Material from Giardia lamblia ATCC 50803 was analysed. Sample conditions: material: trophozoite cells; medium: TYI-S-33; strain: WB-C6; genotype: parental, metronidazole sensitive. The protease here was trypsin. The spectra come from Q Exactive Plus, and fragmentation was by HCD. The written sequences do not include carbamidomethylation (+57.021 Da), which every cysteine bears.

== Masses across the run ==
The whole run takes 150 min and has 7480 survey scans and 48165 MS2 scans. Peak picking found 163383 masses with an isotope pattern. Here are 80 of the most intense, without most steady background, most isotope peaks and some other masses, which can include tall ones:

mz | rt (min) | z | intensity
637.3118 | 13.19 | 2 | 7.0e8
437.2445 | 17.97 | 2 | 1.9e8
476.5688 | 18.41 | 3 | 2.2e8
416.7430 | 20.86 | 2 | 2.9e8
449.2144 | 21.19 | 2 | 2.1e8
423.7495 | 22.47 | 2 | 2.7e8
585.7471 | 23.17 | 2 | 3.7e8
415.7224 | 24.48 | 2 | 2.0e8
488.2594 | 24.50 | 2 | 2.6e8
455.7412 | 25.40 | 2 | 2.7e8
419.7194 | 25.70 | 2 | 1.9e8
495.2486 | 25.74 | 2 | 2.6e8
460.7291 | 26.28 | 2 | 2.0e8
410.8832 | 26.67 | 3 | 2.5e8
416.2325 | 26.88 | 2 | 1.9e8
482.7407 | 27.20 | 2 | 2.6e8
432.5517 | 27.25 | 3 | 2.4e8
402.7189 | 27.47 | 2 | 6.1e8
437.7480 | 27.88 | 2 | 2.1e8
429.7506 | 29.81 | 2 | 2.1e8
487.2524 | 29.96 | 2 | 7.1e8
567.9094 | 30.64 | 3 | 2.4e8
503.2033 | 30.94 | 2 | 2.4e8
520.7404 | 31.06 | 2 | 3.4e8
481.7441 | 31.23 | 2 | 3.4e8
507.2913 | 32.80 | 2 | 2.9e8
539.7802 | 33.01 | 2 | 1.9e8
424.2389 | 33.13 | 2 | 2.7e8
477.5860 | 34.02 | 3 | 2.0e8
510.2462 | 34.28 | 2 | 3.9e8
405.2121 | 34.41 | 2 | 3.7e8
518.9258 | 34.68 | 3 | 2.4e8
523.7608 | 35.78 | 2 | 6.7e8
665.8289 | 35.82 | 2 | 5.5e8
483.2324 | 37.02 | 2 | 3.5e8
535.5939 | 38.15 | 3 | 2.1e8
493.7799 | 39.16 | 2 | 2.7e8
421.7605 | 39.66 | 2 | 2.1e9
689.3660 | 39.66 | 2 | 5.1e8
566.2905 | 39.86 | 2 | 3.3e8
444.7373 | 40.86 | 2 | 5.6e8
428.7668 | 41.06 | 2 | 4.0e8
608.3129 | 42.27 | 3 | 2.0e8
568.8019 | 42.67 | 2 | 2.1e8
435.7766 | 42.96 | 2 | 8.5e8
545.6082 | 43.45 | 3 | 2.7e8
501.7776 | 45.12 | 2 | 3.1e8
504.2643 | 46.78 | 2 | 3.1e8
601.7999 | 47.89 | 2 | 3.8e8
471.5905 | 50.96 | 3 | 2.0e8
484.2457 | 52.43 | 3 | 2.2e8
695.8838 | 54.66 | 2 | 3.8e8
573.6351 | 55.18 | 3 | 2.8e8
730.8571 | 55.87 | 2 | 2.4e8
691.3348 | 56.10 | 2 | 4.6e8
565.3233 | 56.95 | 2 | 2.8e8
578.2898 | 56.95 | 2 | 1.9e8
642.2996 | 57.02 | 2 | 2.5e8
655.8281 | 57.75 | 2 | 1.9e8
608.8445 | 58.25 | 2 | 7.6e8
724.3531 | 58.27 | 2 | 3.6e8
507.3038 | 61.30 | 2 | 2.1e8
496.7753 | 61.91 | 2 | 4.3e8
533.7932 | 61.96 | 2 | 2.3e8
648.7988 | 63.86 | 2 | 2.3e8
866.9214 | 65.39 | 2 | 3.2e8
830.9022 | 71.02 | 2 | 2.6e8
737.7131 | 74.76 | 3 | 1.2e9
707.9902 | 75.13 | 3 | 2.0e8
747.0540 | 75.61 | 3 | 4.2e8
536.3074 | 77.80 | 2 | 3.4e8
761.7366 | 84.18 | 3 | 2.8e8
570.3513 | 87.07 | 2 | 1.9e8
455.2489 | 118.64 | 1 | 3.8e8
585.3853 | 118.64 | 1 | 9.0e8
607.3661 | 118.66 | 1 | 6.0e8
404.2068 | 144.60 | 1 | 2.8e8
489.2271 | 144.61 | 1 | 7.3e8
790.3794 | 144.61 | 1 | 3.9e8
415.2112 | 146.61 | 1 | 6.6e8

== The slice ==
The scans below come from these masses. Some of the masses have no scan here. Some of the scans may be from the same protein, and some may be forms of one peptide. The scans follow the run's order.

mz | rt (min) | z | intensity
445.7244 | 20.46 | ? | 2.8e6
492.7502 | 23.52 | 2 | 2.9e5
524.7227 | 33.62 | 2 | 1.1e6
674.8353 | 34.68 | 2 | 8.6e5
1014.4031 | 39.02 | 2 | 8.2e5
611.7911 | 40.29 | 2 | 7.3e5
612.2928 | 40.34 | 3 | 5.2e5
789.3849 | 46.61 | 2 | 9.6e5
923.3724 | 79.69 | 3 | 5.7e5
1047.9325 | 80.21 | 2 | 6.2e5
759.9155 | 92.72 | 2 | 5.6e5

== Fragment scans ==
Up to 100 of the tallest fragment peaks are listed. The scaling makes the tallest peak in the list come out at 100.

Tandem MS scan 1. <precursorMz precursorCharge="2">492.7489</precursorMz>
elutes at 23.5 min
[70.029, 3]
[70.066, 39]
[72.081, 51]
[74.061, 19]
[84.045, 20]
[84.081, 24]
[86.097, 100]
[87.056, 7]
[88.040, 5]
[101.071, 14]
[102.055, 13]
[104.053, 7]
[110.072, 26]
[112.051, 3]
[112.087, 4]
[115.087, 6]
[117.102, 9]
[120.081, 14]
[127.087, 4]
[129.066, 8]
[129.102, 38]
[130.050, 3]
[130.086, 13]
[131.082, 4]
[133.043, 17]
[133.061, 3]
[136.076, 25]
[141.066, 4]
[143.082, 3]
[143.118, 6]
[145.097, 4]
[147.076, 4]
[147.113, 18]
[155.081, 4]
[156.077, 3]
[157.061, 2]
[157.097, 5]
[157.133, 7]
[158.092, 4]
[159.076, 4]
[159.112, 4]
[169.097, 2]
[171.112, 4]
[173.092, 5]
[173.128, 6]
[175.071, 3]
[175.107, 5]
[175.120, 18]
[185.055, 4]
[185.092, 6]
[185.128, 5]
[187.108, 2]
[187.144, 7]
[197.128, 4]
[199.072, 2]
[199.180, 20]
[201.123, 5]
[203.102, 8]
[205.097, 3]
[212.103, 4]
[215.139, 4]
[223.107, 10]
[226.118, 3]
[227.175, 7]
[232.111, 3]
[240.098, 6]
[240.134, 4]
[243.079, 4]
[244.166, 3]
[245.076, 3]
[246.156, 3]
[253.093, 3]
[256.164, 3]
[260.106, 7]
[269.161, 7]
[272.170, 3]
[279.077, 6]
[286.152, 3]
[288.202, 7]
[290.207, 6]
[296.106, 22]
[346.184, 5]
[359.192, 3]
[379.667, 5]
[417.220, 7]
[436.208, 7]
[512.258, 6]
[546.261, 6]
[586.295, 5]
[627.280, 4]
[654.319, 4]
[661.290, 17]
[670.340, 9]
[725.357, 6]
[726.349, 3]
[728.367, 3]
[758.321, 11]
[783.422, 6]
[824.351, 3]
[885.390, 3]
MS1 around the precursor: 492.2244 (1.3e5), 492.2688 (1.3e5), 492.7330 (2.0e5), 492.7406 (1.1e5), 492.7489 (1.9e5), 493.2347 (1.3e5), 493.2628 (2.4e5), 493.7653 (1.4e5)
Annotation: {"y1 +R": 175.120, "y2 +A": 246.156, "y4 +HE": 512.258, "y5 +D": 627.280, "y6 +M": 758.321, "y6^2": 379.667, "y7^2 +L": 436.208, "b2 +LL": 227.175, "y1-NH3": 158.092, "a2": 199.180, "Imm-E-H2O": 84.045, "Imm-L/I": 86.097, "Imm-D": 88.040, "Imm-E": 102.055, "Imm-M": 104.053, "Imm-H": 110.072, "Imm-R-NH3": 112.087}
Rank 1: LLMDHEAR (0.80)
Source protein: Ankyrin repeat protein 1 (GL50803_0010911, A8B805), if the peptide is right

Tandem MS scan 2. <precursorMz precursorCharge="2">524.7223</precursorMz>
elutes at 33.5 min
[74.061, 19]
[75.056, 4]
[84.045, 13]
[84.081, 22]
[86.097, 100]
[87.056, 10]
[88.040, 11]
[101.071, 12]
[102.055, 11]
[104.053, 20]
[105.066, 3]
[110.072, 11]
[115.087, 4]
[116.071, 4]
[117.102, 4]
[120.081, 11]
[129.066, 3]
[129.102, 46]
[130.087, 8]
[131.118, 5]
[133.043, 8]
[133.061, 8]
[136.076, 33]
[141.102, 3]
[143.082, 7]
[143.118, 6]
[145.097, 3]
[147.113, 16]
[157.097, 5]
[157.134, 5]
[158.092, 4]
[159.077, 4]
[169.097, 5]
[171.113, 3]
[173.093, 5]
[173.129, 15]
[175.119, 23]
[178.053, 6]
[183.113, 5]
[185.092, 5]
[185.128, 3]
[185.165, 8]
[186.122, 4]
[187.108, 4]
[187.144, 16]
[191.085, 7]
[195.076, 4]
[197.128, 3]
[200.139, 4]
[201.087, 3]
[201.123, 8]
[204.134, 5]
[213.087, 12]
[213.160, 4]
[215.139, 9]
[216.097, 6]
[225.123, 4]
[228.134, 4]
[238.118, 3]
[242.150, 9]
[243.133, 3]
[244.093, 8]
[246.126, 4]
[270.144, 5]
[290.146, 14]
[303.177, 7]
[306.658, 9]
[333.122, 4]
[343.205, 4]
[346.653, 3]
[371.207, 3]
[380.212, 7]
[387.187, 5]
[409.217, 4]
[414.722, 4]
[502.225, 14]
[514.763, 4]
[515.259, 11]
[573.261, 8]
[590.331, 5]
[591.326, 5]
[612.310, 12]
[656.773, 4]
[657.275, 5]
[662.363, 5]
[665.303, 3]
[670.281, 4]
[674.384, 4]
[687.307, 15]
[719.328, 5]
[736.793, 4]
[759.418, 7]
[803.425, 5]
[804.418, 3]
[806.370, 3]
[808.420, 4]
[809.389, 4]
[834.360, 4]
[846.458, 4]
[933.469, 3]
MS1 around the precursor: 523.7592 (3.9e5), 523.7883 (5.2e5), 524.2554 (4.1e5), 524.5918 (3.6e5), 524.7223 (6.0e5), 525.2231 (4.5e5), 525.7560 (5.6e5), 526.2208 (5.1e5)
Annotation: {"y1 +R": 175.119, "y2 +D": 290.146, "y4 +PD": 502.225, "y5 +A": 573.261, "y6 +N": 687.307, "y1-NH3": 158.092, "y6-NH3": 670.281, "b2-H2O": 213.087, "a1": 116.071, "Imm-T": 74.061, "Imm-N": 87.056, "Imm-D": 88.040, "Imm-M": 104.053}
Rank 1: (ac)-TSMNAPDDR (0.90)
Source protein: Uncharacterized protein (GL50803_007046, A8BIN4)

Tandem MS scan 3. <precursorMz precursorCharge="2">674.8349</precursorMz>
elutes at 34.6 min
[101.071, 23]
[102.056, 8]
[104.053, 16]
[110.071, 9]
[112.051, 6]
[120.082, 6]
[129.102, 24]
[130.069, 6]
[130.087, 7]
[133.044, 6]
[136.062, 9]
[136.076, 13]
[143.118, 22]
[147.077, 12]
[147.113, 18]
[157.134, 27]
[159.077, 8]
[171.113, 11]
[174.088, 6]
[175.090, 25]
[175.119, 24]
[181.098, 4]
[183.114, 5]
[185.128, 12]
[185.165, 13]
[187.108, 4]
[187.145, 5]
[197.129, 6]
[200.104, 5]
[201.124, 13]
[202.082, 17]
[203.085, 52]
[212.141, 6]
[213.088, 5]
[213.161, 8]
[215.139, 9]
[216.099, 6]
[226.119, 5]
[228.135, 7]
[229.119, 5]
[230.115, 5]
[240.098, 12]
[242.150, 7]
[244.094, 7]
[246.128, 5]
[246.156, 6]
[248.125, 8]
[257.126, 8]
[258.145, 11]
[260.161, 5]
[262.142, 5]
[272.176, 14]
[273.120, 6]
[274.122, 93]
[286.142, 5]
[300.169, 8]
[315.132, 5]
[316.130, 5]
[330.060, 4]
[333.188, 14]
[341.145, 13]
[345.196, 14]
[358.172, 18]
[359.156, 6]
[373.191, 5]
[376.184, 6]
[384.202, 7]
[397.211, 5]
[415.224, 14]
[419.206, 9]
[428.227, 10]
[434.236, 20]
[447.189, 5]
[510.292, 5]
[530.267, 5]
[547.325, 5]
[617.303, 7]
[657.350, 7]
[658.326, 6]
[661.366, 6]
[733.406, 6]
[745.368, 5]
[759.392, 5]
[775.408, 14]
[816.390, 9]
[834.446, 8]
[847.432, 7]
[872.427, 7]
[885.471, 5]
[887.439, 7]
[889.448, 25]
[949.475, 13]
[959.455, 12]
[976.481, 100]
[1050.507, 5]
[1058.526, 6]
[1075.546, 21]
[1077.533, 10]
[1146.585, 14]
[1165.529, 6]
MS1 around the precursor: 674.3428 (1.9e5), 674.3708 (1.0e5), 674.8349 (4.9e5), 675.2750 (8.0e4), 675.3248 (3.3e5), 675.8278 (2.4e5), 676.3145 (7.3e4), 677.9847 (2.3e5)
Annotation: {"y1 +R": 175.119, "y2 +A": 246.156, "y3 +S": 333.188, "y4 +T": 434.236, "y5 +L": 547.325, "y6 +N": 661.366, "y7 +N": 775.408, "y8 +N": 889.448, "y9 +S": 976.481, "y10 +V": 1075.546, "y11 +A": 1146.585, "b2 +MA": 203.085, "b3 +A": 274.122, "b4 +V": 373.191, "y8-NH3": 872.427, "y9-NH3": 959.455, "y10-NH3": 1058.526, "a2": 175.090, "a3": 246.128, "a4": 345.196, "internal-AV-CO": 143.118, "internal-SA": 159.077, "internal-AV": 171.113, "internal-SN-CO": 174.088, "internal-VS": 187.108, "internal-LT-CO": 187.145, "internal-LT-H2O": 197.129, "internal-SN": 202.082, "internal-LT": 215.139, "internal-NL": 228.135, "internal-AAV": 242.150, "internal-AVS": 258.145, "Imm-M": 104.053}
Rank 1: MAAVSNNNLTSAR (0.95)
Source protein: Ankyrin repeat protein 1 (GL50803_0010911, A8B805)

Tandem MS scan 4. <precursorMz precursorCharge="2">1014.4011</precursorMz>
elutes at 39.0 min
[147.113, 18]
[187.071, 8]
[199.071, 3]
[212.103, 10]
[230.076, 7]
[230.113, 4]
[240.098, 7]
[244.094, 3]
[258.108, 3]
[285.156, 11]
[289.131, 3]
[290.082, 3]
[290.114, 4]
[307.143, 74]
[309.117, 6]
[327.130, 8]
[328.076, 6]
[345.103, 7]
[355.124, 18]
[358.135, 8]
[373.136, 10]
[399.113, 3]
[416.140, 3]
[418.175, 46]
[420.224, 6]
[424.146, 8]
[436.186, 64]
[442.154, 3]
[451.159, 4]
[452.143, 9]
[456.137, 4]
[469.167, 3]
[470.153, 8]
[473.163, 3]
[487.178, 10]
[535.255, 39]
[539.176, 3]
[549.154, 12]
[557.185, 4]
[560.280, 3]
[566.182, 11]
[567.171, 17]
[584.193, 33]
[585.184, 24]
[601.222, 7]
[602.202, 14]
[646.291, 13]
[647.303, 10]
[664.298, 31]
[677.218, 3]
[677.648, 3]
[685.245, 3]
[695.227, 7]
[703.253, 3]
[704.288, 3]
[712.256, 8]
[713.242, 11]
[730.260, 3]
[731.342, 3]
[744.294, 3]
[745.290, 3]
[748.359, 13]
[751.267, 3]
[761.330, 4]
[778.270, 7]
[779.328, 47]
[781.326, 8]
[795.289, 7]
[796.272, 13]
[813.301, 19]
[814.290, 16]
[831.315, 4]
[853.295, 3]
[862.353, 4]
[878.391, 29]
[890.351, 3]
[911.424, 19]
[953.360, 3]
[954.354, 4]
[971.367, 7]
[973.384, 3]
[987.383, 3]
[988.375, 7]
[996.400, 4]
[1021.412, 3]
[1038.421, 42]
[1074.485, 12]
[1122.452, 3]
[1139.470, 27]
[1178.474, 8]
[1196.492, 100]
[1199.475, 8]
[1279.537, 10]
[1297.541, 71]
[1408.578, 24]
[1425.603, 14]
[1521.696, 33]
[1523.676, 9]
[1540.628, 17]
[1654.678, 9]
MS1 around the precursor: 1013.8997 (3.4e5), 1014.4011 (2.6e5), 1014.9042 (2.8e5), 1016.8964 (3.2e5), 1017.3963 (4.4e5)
Annotation: {"y1 +K": 147.113, "y2 +C": 307.143, "y3 +E": 436.186, "y4 +V": 535.255, "y5 +E": 664.298, "y6 +D": 779.328, "y7 +V": 878.391, "y8 +C": 1038.421, "y9 +T": 1139.470, "y10 +G": 1196.492, "y11 +T": 1297.541, "y12 +Q": 1425.603, "y13 +D": 1540.628, "y14 +N": 1654.678, "b2 +EG": 187.071, "b3 +A": 258.108, "b4 +D": 373.136, "b5 +N": 487.178, "b6 +D": 602.202, "b7 +Q": 730.260, "b8 +T": 831.315, "y2-H2O": 289.131, "y2-NH3": 290.114, "y3-H2O": 418.175, "y5-H2O": 646.291, "y9-NH3": 1122.452, "y10-H2O": 1178.474, "y11-H2O": 1279.537, "y12-NH3": 1408.578, "b3-H2O": 240.098, "b4-H2O": 355.124, "b5-H2O": 469.167, "b5-NH3": 470.153, "b6-H2O": 584.193, "b6-NH3": 585.184, "b7-H2O": 712.256, "b7-NH3": 713.242, "b8-H2O": 813.301, "b8-NH3": 814.290, "b10-H2O": 971.367, "a3": 230.113, "internal-DN": 230.076, "internal-DQ": 244.094, "internal-EC": 290.082, "internal-DND": 345.103, "internal-NDQ": 358.135, "internal-ADND": 416.140, "internal-DNDQ": 473.163}
Rank 1: EGADNDQTGTCVDEVECK selected as M+1 (0.99)
Source protein: VSP with INR (GL50803_0016501, E2RTV3)

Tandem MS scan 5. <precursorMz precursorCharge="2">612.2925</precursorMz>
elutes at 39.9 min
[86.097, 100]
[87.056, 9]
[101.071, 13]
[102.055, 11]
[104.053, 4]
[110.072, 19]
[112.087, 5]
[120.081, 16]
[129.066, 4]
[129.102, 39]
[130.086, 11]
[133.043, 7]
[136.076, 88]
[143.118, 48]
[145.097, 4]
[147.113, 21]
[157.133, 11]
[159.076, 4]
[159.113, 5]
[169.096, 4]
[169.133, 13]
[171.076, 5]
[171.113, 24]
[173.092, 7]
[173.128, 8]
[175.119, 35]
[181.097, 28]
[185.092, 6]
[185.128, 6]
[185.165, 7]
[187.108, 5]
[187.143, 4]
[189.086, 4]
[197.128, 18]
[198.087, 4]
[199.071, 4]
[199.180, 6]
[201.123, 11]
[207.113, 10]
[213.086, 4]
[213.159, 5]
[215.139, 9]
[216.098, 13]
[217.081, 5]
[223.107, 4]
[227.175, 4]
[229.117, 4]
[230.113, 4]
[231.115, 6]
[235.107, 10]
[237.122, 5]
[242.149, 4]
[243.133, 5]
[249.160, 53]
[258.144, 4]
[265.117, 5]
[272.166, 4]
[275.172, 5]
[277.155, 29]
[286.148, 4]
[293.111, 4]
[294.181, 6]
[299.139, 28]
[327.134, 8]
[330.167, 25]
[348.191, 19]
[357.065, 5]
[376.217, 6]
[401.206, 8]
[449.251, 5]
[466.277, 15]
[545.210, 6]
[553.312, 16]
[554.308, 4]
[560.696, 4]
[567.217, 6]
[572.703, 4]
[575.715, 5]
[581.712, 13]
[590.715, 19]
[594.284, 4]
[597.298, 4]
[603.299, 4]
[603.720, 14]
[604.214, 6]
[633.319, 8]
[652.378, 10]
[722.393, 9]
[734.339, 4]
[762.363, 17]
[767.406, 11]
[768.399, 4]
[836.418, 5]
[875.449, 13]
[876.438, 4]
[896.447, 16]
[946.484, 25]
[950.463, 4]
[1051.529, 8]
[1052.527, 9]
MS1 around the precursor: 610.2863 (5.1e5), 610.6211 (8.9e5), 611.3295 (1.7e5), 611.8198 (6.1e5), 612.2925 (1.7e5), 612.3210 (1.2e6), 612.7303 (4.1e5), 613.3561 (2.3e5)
Annotation: {"y1 +R": 175.119, "y4 +PPP": 466.277, "y5 +S": 553.312, "y6 +V": 652.378, "y7 +D": 767.406, "y8 +E": 896.447, "b2 +YY": 327.134, "y4-NH3": 449.251, "a2": 299.139, "Imm-E": 102.055, "Imm-R-NH3": 112.087, "Imm-Y": 136.076}
Rank 1: YYEDVSPPPR selected as M+1 (0.90)
Source protein: Ankyrin repeat protein 1 (GL50803_0010911, A8B805)

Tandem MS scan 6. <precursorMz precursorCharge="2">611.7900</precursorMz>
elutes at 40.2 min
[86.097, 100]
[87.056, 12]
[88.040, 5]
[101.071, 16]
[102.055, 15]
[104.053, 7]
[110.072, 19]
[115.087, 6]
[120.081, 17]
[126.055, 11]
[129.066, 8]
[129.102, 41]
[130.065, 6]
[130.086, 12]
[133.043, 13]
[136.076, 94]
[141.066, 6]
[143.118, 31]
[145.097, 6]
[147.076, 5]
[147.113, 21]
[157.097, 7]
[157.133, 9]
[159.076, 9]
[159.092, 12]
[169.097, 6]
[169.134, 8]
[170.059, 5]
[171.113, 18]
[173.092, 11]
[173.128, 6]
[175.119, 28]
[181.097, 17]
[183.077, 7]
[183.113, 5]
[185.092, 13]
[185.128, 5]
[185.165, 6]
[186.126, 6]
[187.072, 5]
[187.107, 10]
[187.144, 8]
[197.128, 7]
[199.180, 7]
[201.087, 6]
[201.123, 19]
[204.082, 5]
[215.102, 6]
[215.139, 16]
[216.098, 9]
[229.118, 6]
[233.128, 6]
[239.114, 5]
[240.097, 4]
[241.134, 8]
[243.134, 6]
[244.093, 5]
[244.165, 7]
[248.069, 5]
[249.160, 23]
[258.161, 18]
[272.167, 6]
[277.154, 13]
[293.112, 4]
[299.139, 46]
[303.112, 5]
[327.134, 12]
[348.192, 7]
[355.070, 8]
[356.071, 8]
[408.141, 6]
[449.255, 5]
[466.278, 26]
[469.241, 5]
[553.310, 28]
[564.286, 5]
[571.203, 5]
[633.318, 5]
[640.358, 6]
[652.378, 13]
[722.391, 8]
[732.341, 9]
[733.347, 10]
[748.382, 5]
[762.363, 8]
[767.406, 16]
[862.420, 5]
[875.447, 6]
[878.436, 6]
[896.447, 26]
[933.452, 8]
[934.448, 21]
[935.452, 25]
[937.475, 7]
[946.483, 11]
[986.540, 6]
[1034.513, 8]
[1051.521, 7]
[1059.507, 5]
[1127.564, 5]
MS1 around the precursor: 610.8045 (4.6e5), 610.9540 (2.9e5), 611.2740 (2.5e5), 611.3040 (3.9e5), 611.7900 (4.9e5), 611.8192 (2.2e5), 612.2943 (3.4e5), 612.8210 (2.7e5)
Annotation: {"y1 +R": 175.119, "y4 +PPP": 466.278, "y5 +S": 553.310, "y6 +V": 652.378, "y7 +D": 767.406, "y8 +E": 896.447, "y9 +Y": 1059.507, "b2 +YY": 327.134, "b4 +ED": 571.203, "y4-NH3": 449.255, "y8-H2O": 878.436, "a2": 299.139, "internal-YED": 408.141, "Imm-D": 88.040, "Imm-E": 102.055, "Imm-Y": 136.076}
Rank 1: YYEDVSPPPR (0.99)
Source protein: Ankyrin repeat protein 1 (GL50803_0010911, A8B805)

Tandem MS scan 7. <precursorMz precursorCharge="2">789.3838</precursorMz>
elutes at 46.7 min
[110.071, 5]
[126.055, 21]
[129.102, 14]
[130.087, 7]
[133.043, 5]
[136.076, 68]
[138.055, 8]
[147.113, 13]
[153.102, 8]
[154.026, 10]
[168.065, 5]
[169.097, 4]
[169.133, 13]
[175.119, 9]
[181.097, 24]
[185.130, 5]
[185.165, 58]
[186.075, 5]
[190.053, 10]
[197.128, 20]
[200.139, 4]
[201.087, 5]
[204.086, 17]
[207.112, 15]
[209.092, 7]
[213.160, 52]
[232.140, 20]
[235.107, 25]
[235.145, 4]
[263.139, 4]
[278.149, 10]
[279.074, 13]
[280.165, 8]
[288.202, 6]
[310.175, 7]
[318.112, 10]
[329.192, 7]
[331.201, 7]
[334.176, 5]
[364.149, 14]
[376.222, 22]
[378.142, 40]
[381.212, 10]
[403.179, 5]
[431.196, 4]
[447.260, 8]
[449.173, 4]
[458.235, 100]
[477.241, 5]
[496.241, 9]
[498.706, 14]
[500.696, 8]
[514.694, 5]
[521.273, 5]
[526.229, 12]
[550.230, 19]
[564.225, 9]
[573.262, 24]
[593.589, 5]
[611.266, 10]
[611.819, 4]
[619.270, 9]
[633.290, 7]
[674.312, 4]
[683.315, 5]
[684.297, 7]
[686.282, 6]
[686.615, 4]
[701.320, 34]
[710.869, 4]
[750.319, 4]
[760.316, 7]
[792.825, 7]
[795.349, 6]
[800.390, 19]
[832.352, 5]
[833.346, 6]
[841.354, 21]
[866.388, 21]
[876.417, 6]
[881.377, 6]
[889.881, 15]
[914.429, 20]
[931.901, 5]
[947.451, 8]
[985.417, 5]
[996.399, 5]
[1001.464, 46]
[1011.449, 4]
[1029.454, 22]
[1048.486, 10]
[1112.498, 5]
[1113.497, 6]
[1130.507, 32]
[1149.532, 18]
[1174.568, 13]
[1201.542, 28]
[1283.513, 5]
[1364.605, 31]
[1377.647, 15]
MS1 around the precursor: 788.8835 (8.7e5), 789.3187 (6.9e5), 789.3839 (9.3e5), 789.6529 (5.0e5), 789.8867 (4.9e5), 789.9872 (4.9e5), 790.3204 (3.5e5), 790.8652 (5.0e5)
Annotation: {"y1 +R": 175.119, "y2 +G": 232.140, "y4 +PE": 458.235, "y5 +D": 573.262, "y6 +Q": 701.320, "y7 +V": 800.390, "y8 +N": 914.429, "y9 +S": 1001.464, "y10 +E": 1130.507, "y11 +A": 1201.542, "y12 +Y": 1364.605, "b2 +LV": 213.160, "b3 +Y": 376.222, "b4 +A": 447.260, "y6-H2O": 683.315, "y6-NH3": 684.297, "y10-H2O": 1112.498, "a2": 185.165, "internal-AE": 201.087, "internal-YA-CO": 207.112, "internal-YA": 235.107, "internal-VY-CO": 235.145, "internal-VY": 263.139, "internal-VYA": 334.176, "internal-YAE": 364.149, "Imm-Y": 136.076, "y10-H2O isotope": 1113.497}
Rank 1: LVYAESNVQDPEGR selected as M+1 (0.99)
Source protein: Ankyrin repeat protein 1 (GL50803_0010911, A8B805)

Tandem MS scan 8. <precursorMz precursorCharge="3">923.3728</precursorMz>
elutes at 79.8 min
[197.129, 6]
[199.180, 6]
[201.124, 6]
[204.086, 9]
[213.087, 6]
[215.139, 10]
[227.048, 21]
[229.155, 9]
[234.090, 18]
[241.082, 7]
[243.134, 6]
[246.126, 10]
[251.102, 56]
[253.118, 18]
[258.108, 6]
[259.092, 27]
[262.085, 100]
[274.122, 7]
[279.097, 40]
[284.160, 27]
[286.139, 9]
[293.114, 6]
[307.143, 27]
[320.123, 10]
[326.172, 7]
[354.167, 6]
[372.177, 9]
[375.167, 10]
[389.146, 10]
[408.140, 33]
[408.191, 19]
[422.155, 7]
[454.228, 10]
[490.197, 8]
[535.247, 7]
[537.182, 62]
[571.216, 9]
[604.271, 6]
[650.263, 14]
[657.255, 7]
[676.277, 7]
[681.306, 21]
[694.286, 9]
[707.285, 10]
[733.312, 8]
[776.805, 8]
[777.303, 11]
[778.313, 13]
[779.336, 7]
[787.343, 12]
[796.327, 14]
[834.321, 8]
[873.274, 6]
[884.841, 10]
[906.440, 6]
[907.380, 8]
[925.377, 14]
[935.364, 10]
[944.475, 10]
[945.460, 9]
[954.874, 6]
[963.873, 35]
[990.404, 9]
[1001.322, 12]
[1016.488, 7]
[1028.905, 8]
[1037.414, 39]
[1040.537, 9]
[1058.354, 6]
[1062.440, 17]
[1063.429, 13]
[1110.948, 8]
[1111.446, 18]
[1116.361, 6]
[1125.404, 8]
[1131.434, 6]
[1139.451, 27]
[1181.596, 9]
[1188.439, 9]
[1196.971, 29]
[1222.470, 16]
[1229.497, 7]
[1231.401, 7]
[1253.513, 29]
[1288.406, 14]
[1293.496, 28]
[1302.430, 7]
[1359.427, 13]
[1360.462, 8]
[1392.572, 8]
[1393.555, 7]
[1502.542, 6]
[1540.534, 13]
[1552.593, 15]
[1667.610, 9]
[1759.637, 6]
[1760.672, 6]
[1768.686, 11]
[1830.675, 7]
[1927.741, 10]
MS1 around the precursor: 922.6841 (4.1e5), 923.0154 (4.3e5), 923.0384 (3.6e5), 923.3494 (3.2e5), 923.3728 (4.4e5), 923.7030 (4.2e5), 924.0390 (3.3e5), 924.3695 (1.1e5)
Annotation: {"y2 +CK": 307.143, "y3 +T": 408.191, "y5 +CL": 681.306, "y6 +D": 796.327, "y7 +E": 925.377, "y8 +H": 1062.440, "y9 +C": 1222.470, "y10 +A": 1293.496, "y11 +V": 1392.572, "y12 +C": 1552.593, "y12^2": 776.805, "y13 +D": 1667.610, "y13^2": 834.321, "y14 +T": 1768.686, "y14^2": 884.841, "y15^2 +T": 935.364, "y16^2 +G": 963.873, "y17^2 +F": 1037.414, "y18^2 +F": 1110.948, "y19^2 +G": 1139.451, "y20^2 +D": 1196.971, "y21^2 +L": 1253.513, "b2 +TC": 262.085, "b3 +L": 375.167, "b4 +D": 490.197, "b6 +GF": 694.286, "y6-H2O": 778.313, "y16-H2O^2": 954.874, "y17-NH3^2": 1028.905, "y20-NH3^2": 1188.439, "b6-H2O": 676.277, "a2": 234.090, "internal-LT-H2O": 197.129, "internal-LT": 215.139, "internal-CL-CO": 246.126, "internal-CL": 274.122, "internal-LDG": 286.139, "internal-DGF": 320.123, "internal-CLD": 389.146, "y12^2 isotope": 777.303, "y18^2 isotope": 1111.446}
Rank 1: TCLDGFFGTTDCVACHEDCLTCK selected as M+1 (0.99)
Source protein: VSP with INR (GL50803_0016501, E2RTV3)

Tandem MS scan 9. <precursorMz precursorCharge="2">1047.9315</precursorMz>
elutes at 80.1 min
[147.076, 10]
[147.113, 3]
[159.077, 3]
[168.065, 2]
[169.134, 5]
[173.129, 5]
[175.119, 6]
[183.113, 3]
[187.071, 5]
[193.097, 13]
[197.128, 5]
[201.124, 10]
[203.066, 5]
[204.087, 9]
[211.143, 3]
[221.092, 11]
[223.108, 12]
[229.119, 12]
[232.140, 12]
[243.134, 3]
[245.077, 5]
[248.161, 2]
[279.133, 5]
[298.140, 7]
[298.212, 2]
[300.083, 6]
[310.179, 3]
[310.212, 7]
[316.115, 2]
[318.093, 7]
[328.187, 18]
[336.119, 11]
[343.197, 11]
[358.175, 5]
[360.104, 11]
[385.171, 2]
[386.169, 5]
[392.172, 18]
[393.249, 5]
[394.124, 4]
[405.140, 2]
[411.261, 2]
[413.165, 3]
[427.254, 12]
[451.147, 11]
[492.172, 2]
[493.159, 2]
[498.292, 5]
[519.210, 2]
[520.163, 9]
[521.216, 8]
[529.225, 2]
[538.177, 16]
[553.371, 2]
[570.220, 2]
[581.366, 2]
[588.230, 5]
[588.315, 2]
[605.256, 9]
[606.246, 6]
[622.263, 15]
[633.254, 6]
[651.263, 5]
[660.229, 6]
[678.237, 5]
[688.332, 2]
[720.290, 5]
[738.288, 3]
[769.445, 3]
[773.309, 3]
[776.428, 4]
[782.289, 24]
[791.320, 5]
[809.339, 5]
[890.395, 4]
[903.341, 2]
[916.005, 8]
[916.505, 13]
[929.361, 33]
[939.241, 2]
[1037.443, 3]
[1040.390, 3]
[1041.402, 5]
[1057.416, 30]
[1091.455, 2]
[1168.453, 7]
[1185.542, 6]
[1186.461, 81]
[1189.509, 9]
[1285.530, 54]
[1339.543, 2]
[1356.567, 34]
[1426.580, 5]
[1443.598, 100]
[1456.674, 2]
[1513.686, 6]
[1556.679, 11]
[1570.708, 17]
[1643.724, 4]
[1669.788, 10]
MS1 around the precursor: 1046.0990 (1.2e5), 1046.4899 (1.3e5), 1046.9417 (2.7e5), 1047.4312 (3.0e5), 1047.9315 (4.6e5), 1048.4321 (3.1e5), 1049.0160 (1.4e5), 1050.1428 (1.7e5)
Annotation: none made
Rank 1: no confident match

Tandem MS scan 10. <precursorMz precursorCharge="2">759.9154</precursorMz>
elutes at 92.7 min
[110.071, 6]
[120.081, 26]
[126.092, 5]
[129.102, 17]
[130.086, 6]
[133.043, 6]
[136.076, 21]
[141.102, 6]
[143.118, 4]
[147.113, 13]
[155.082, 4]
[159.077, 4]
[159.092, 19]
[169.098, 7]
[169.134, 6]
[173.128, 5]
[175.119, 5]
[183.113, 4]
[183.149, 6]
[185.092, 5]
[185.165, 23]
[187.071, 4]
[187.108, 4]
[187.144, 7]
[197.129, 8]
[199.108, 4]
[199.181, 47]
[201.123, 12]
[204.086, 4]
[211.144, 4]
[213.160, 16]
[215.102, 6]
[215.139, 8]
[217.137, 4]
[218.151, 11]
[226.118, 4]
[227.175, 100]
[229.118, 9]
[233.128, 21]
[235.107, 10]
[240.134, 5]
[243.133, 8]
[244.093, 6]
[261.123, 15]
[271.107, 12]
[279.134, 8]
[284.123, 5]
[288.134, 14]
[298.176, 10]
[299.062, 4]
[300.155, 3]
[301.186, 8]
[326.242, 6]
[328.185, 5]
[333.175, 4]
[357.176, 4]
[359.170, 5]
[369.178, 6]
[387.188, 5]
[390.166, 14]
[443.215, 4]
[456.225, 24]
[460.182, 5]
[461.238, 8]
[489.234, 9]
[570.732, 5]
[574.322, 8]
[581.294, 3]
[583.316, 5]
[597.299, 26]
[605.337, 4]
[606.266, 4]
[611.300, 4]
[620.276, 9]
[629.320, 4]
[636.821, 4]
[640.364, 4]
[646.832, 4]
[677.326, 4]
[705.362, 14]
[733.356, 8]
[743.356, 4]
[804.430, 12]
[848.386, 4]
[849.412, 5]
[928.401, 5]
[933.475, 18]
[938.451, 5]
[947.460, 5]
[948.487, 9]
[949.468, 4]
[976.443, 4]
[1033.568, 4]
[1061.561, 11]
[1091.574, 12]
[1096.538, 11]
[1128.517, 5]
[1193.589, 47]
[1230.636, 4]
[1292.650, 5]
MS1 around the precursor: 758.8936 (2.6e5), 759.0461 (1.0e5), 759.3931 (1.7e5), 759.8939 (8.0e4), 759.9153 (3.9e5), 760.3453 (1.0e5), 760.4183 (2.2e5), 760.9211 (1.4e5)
Annotation: {"y1 +K": 147.113, "y2 +A": 218.151, "y3 +D": 333.175, "y4 +Q": 461.238, "y5 +L": 574.322, "y6 +M": 705.362, "y7 +V": 804.430, "y8 +E": 933.475, "y9 +Y": 1096.538, "y10 +P": 1193.589, "y10^2": 597.299, "y11 +V": 1292.650, "y11^2": 646.832, "b2 +LL": 227.175, "b3 +V": 326.242, "y1-H2O": 129.102, "y1-NH3": 130.086, "y2-NH3": 201.123, "a2": 199.181, "internal-LQD": 357.176, "internal-PYE": 390.166, "internal-VPYE": 489.234, "internal-PYEVM": 620.276, "internal-PYEVML": 733.356, "Imm-Y": 136.076}
Rank 1: LLVPYEVMLQDAK (0.99)
Source protein: Ankyrin repeat protein 1 (GL50803_0010911, A8B805)

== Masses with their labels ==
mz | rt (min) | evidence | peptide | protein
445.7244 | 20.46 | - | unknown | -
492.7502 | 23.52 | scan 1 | LLMDHEAR (uncertain) | Ankyrin repeat protein 1 (A8B805), if the peptide is right
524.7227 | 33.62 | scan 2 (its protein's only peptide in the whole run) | (ac)-TSMNAPDDR | Uncharacterized protein (A8BIN4) (rests on one peptide)
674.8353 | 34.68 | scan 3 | MAAVSNNNLTSAR | Ankyrin repeat protein 1 (A8B805)
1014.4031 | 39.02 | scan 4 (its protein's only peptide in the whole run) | EGADNDQTGTCVDEVECK selected as M+1 | VSP with INR (E2RTV3) (rests on one peptide)
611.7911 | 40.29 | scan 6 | YYEDVSPPPR | Ankyrin repeat protein 1 (A8B805)
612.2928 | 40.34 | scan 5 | YYEDVSPPPR selected as M+1 | Ankyrin repeat protein 1 (A8B805)
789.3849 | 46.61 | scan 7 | LVYAESNVQDPEGR selected as M+1 | Ankyrin repeat protein 1 (A8B805)
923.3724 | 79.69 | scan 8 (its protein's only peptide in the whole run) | TCLDGFFGTTDCVACHEDCLTCK selected as M+1 | VSP with INR (E2RTV3) (rests on one peptide)
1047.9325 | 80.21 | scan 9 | unknown | -
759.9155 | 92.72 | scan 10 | LLVPYEVMLQDAK | Ankyrin repeat protein 1 (A8B805)

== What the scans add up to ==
- Scans 3, 5, 6, 7 and 10: 4 peptides of Ankyrin repeat protein 1 (GL50803_0010911, A8B805). These scans cover residues 480-489, 850-863 and 991-1016 of its 1052 residues. Scan 1 may belong here too.
- Scans 4 and 8: 2 peptides of VSP with INR (GL50803_0016501, E2RTV3). These scans cover residues 285-307 and 326-343 of its 692 residues.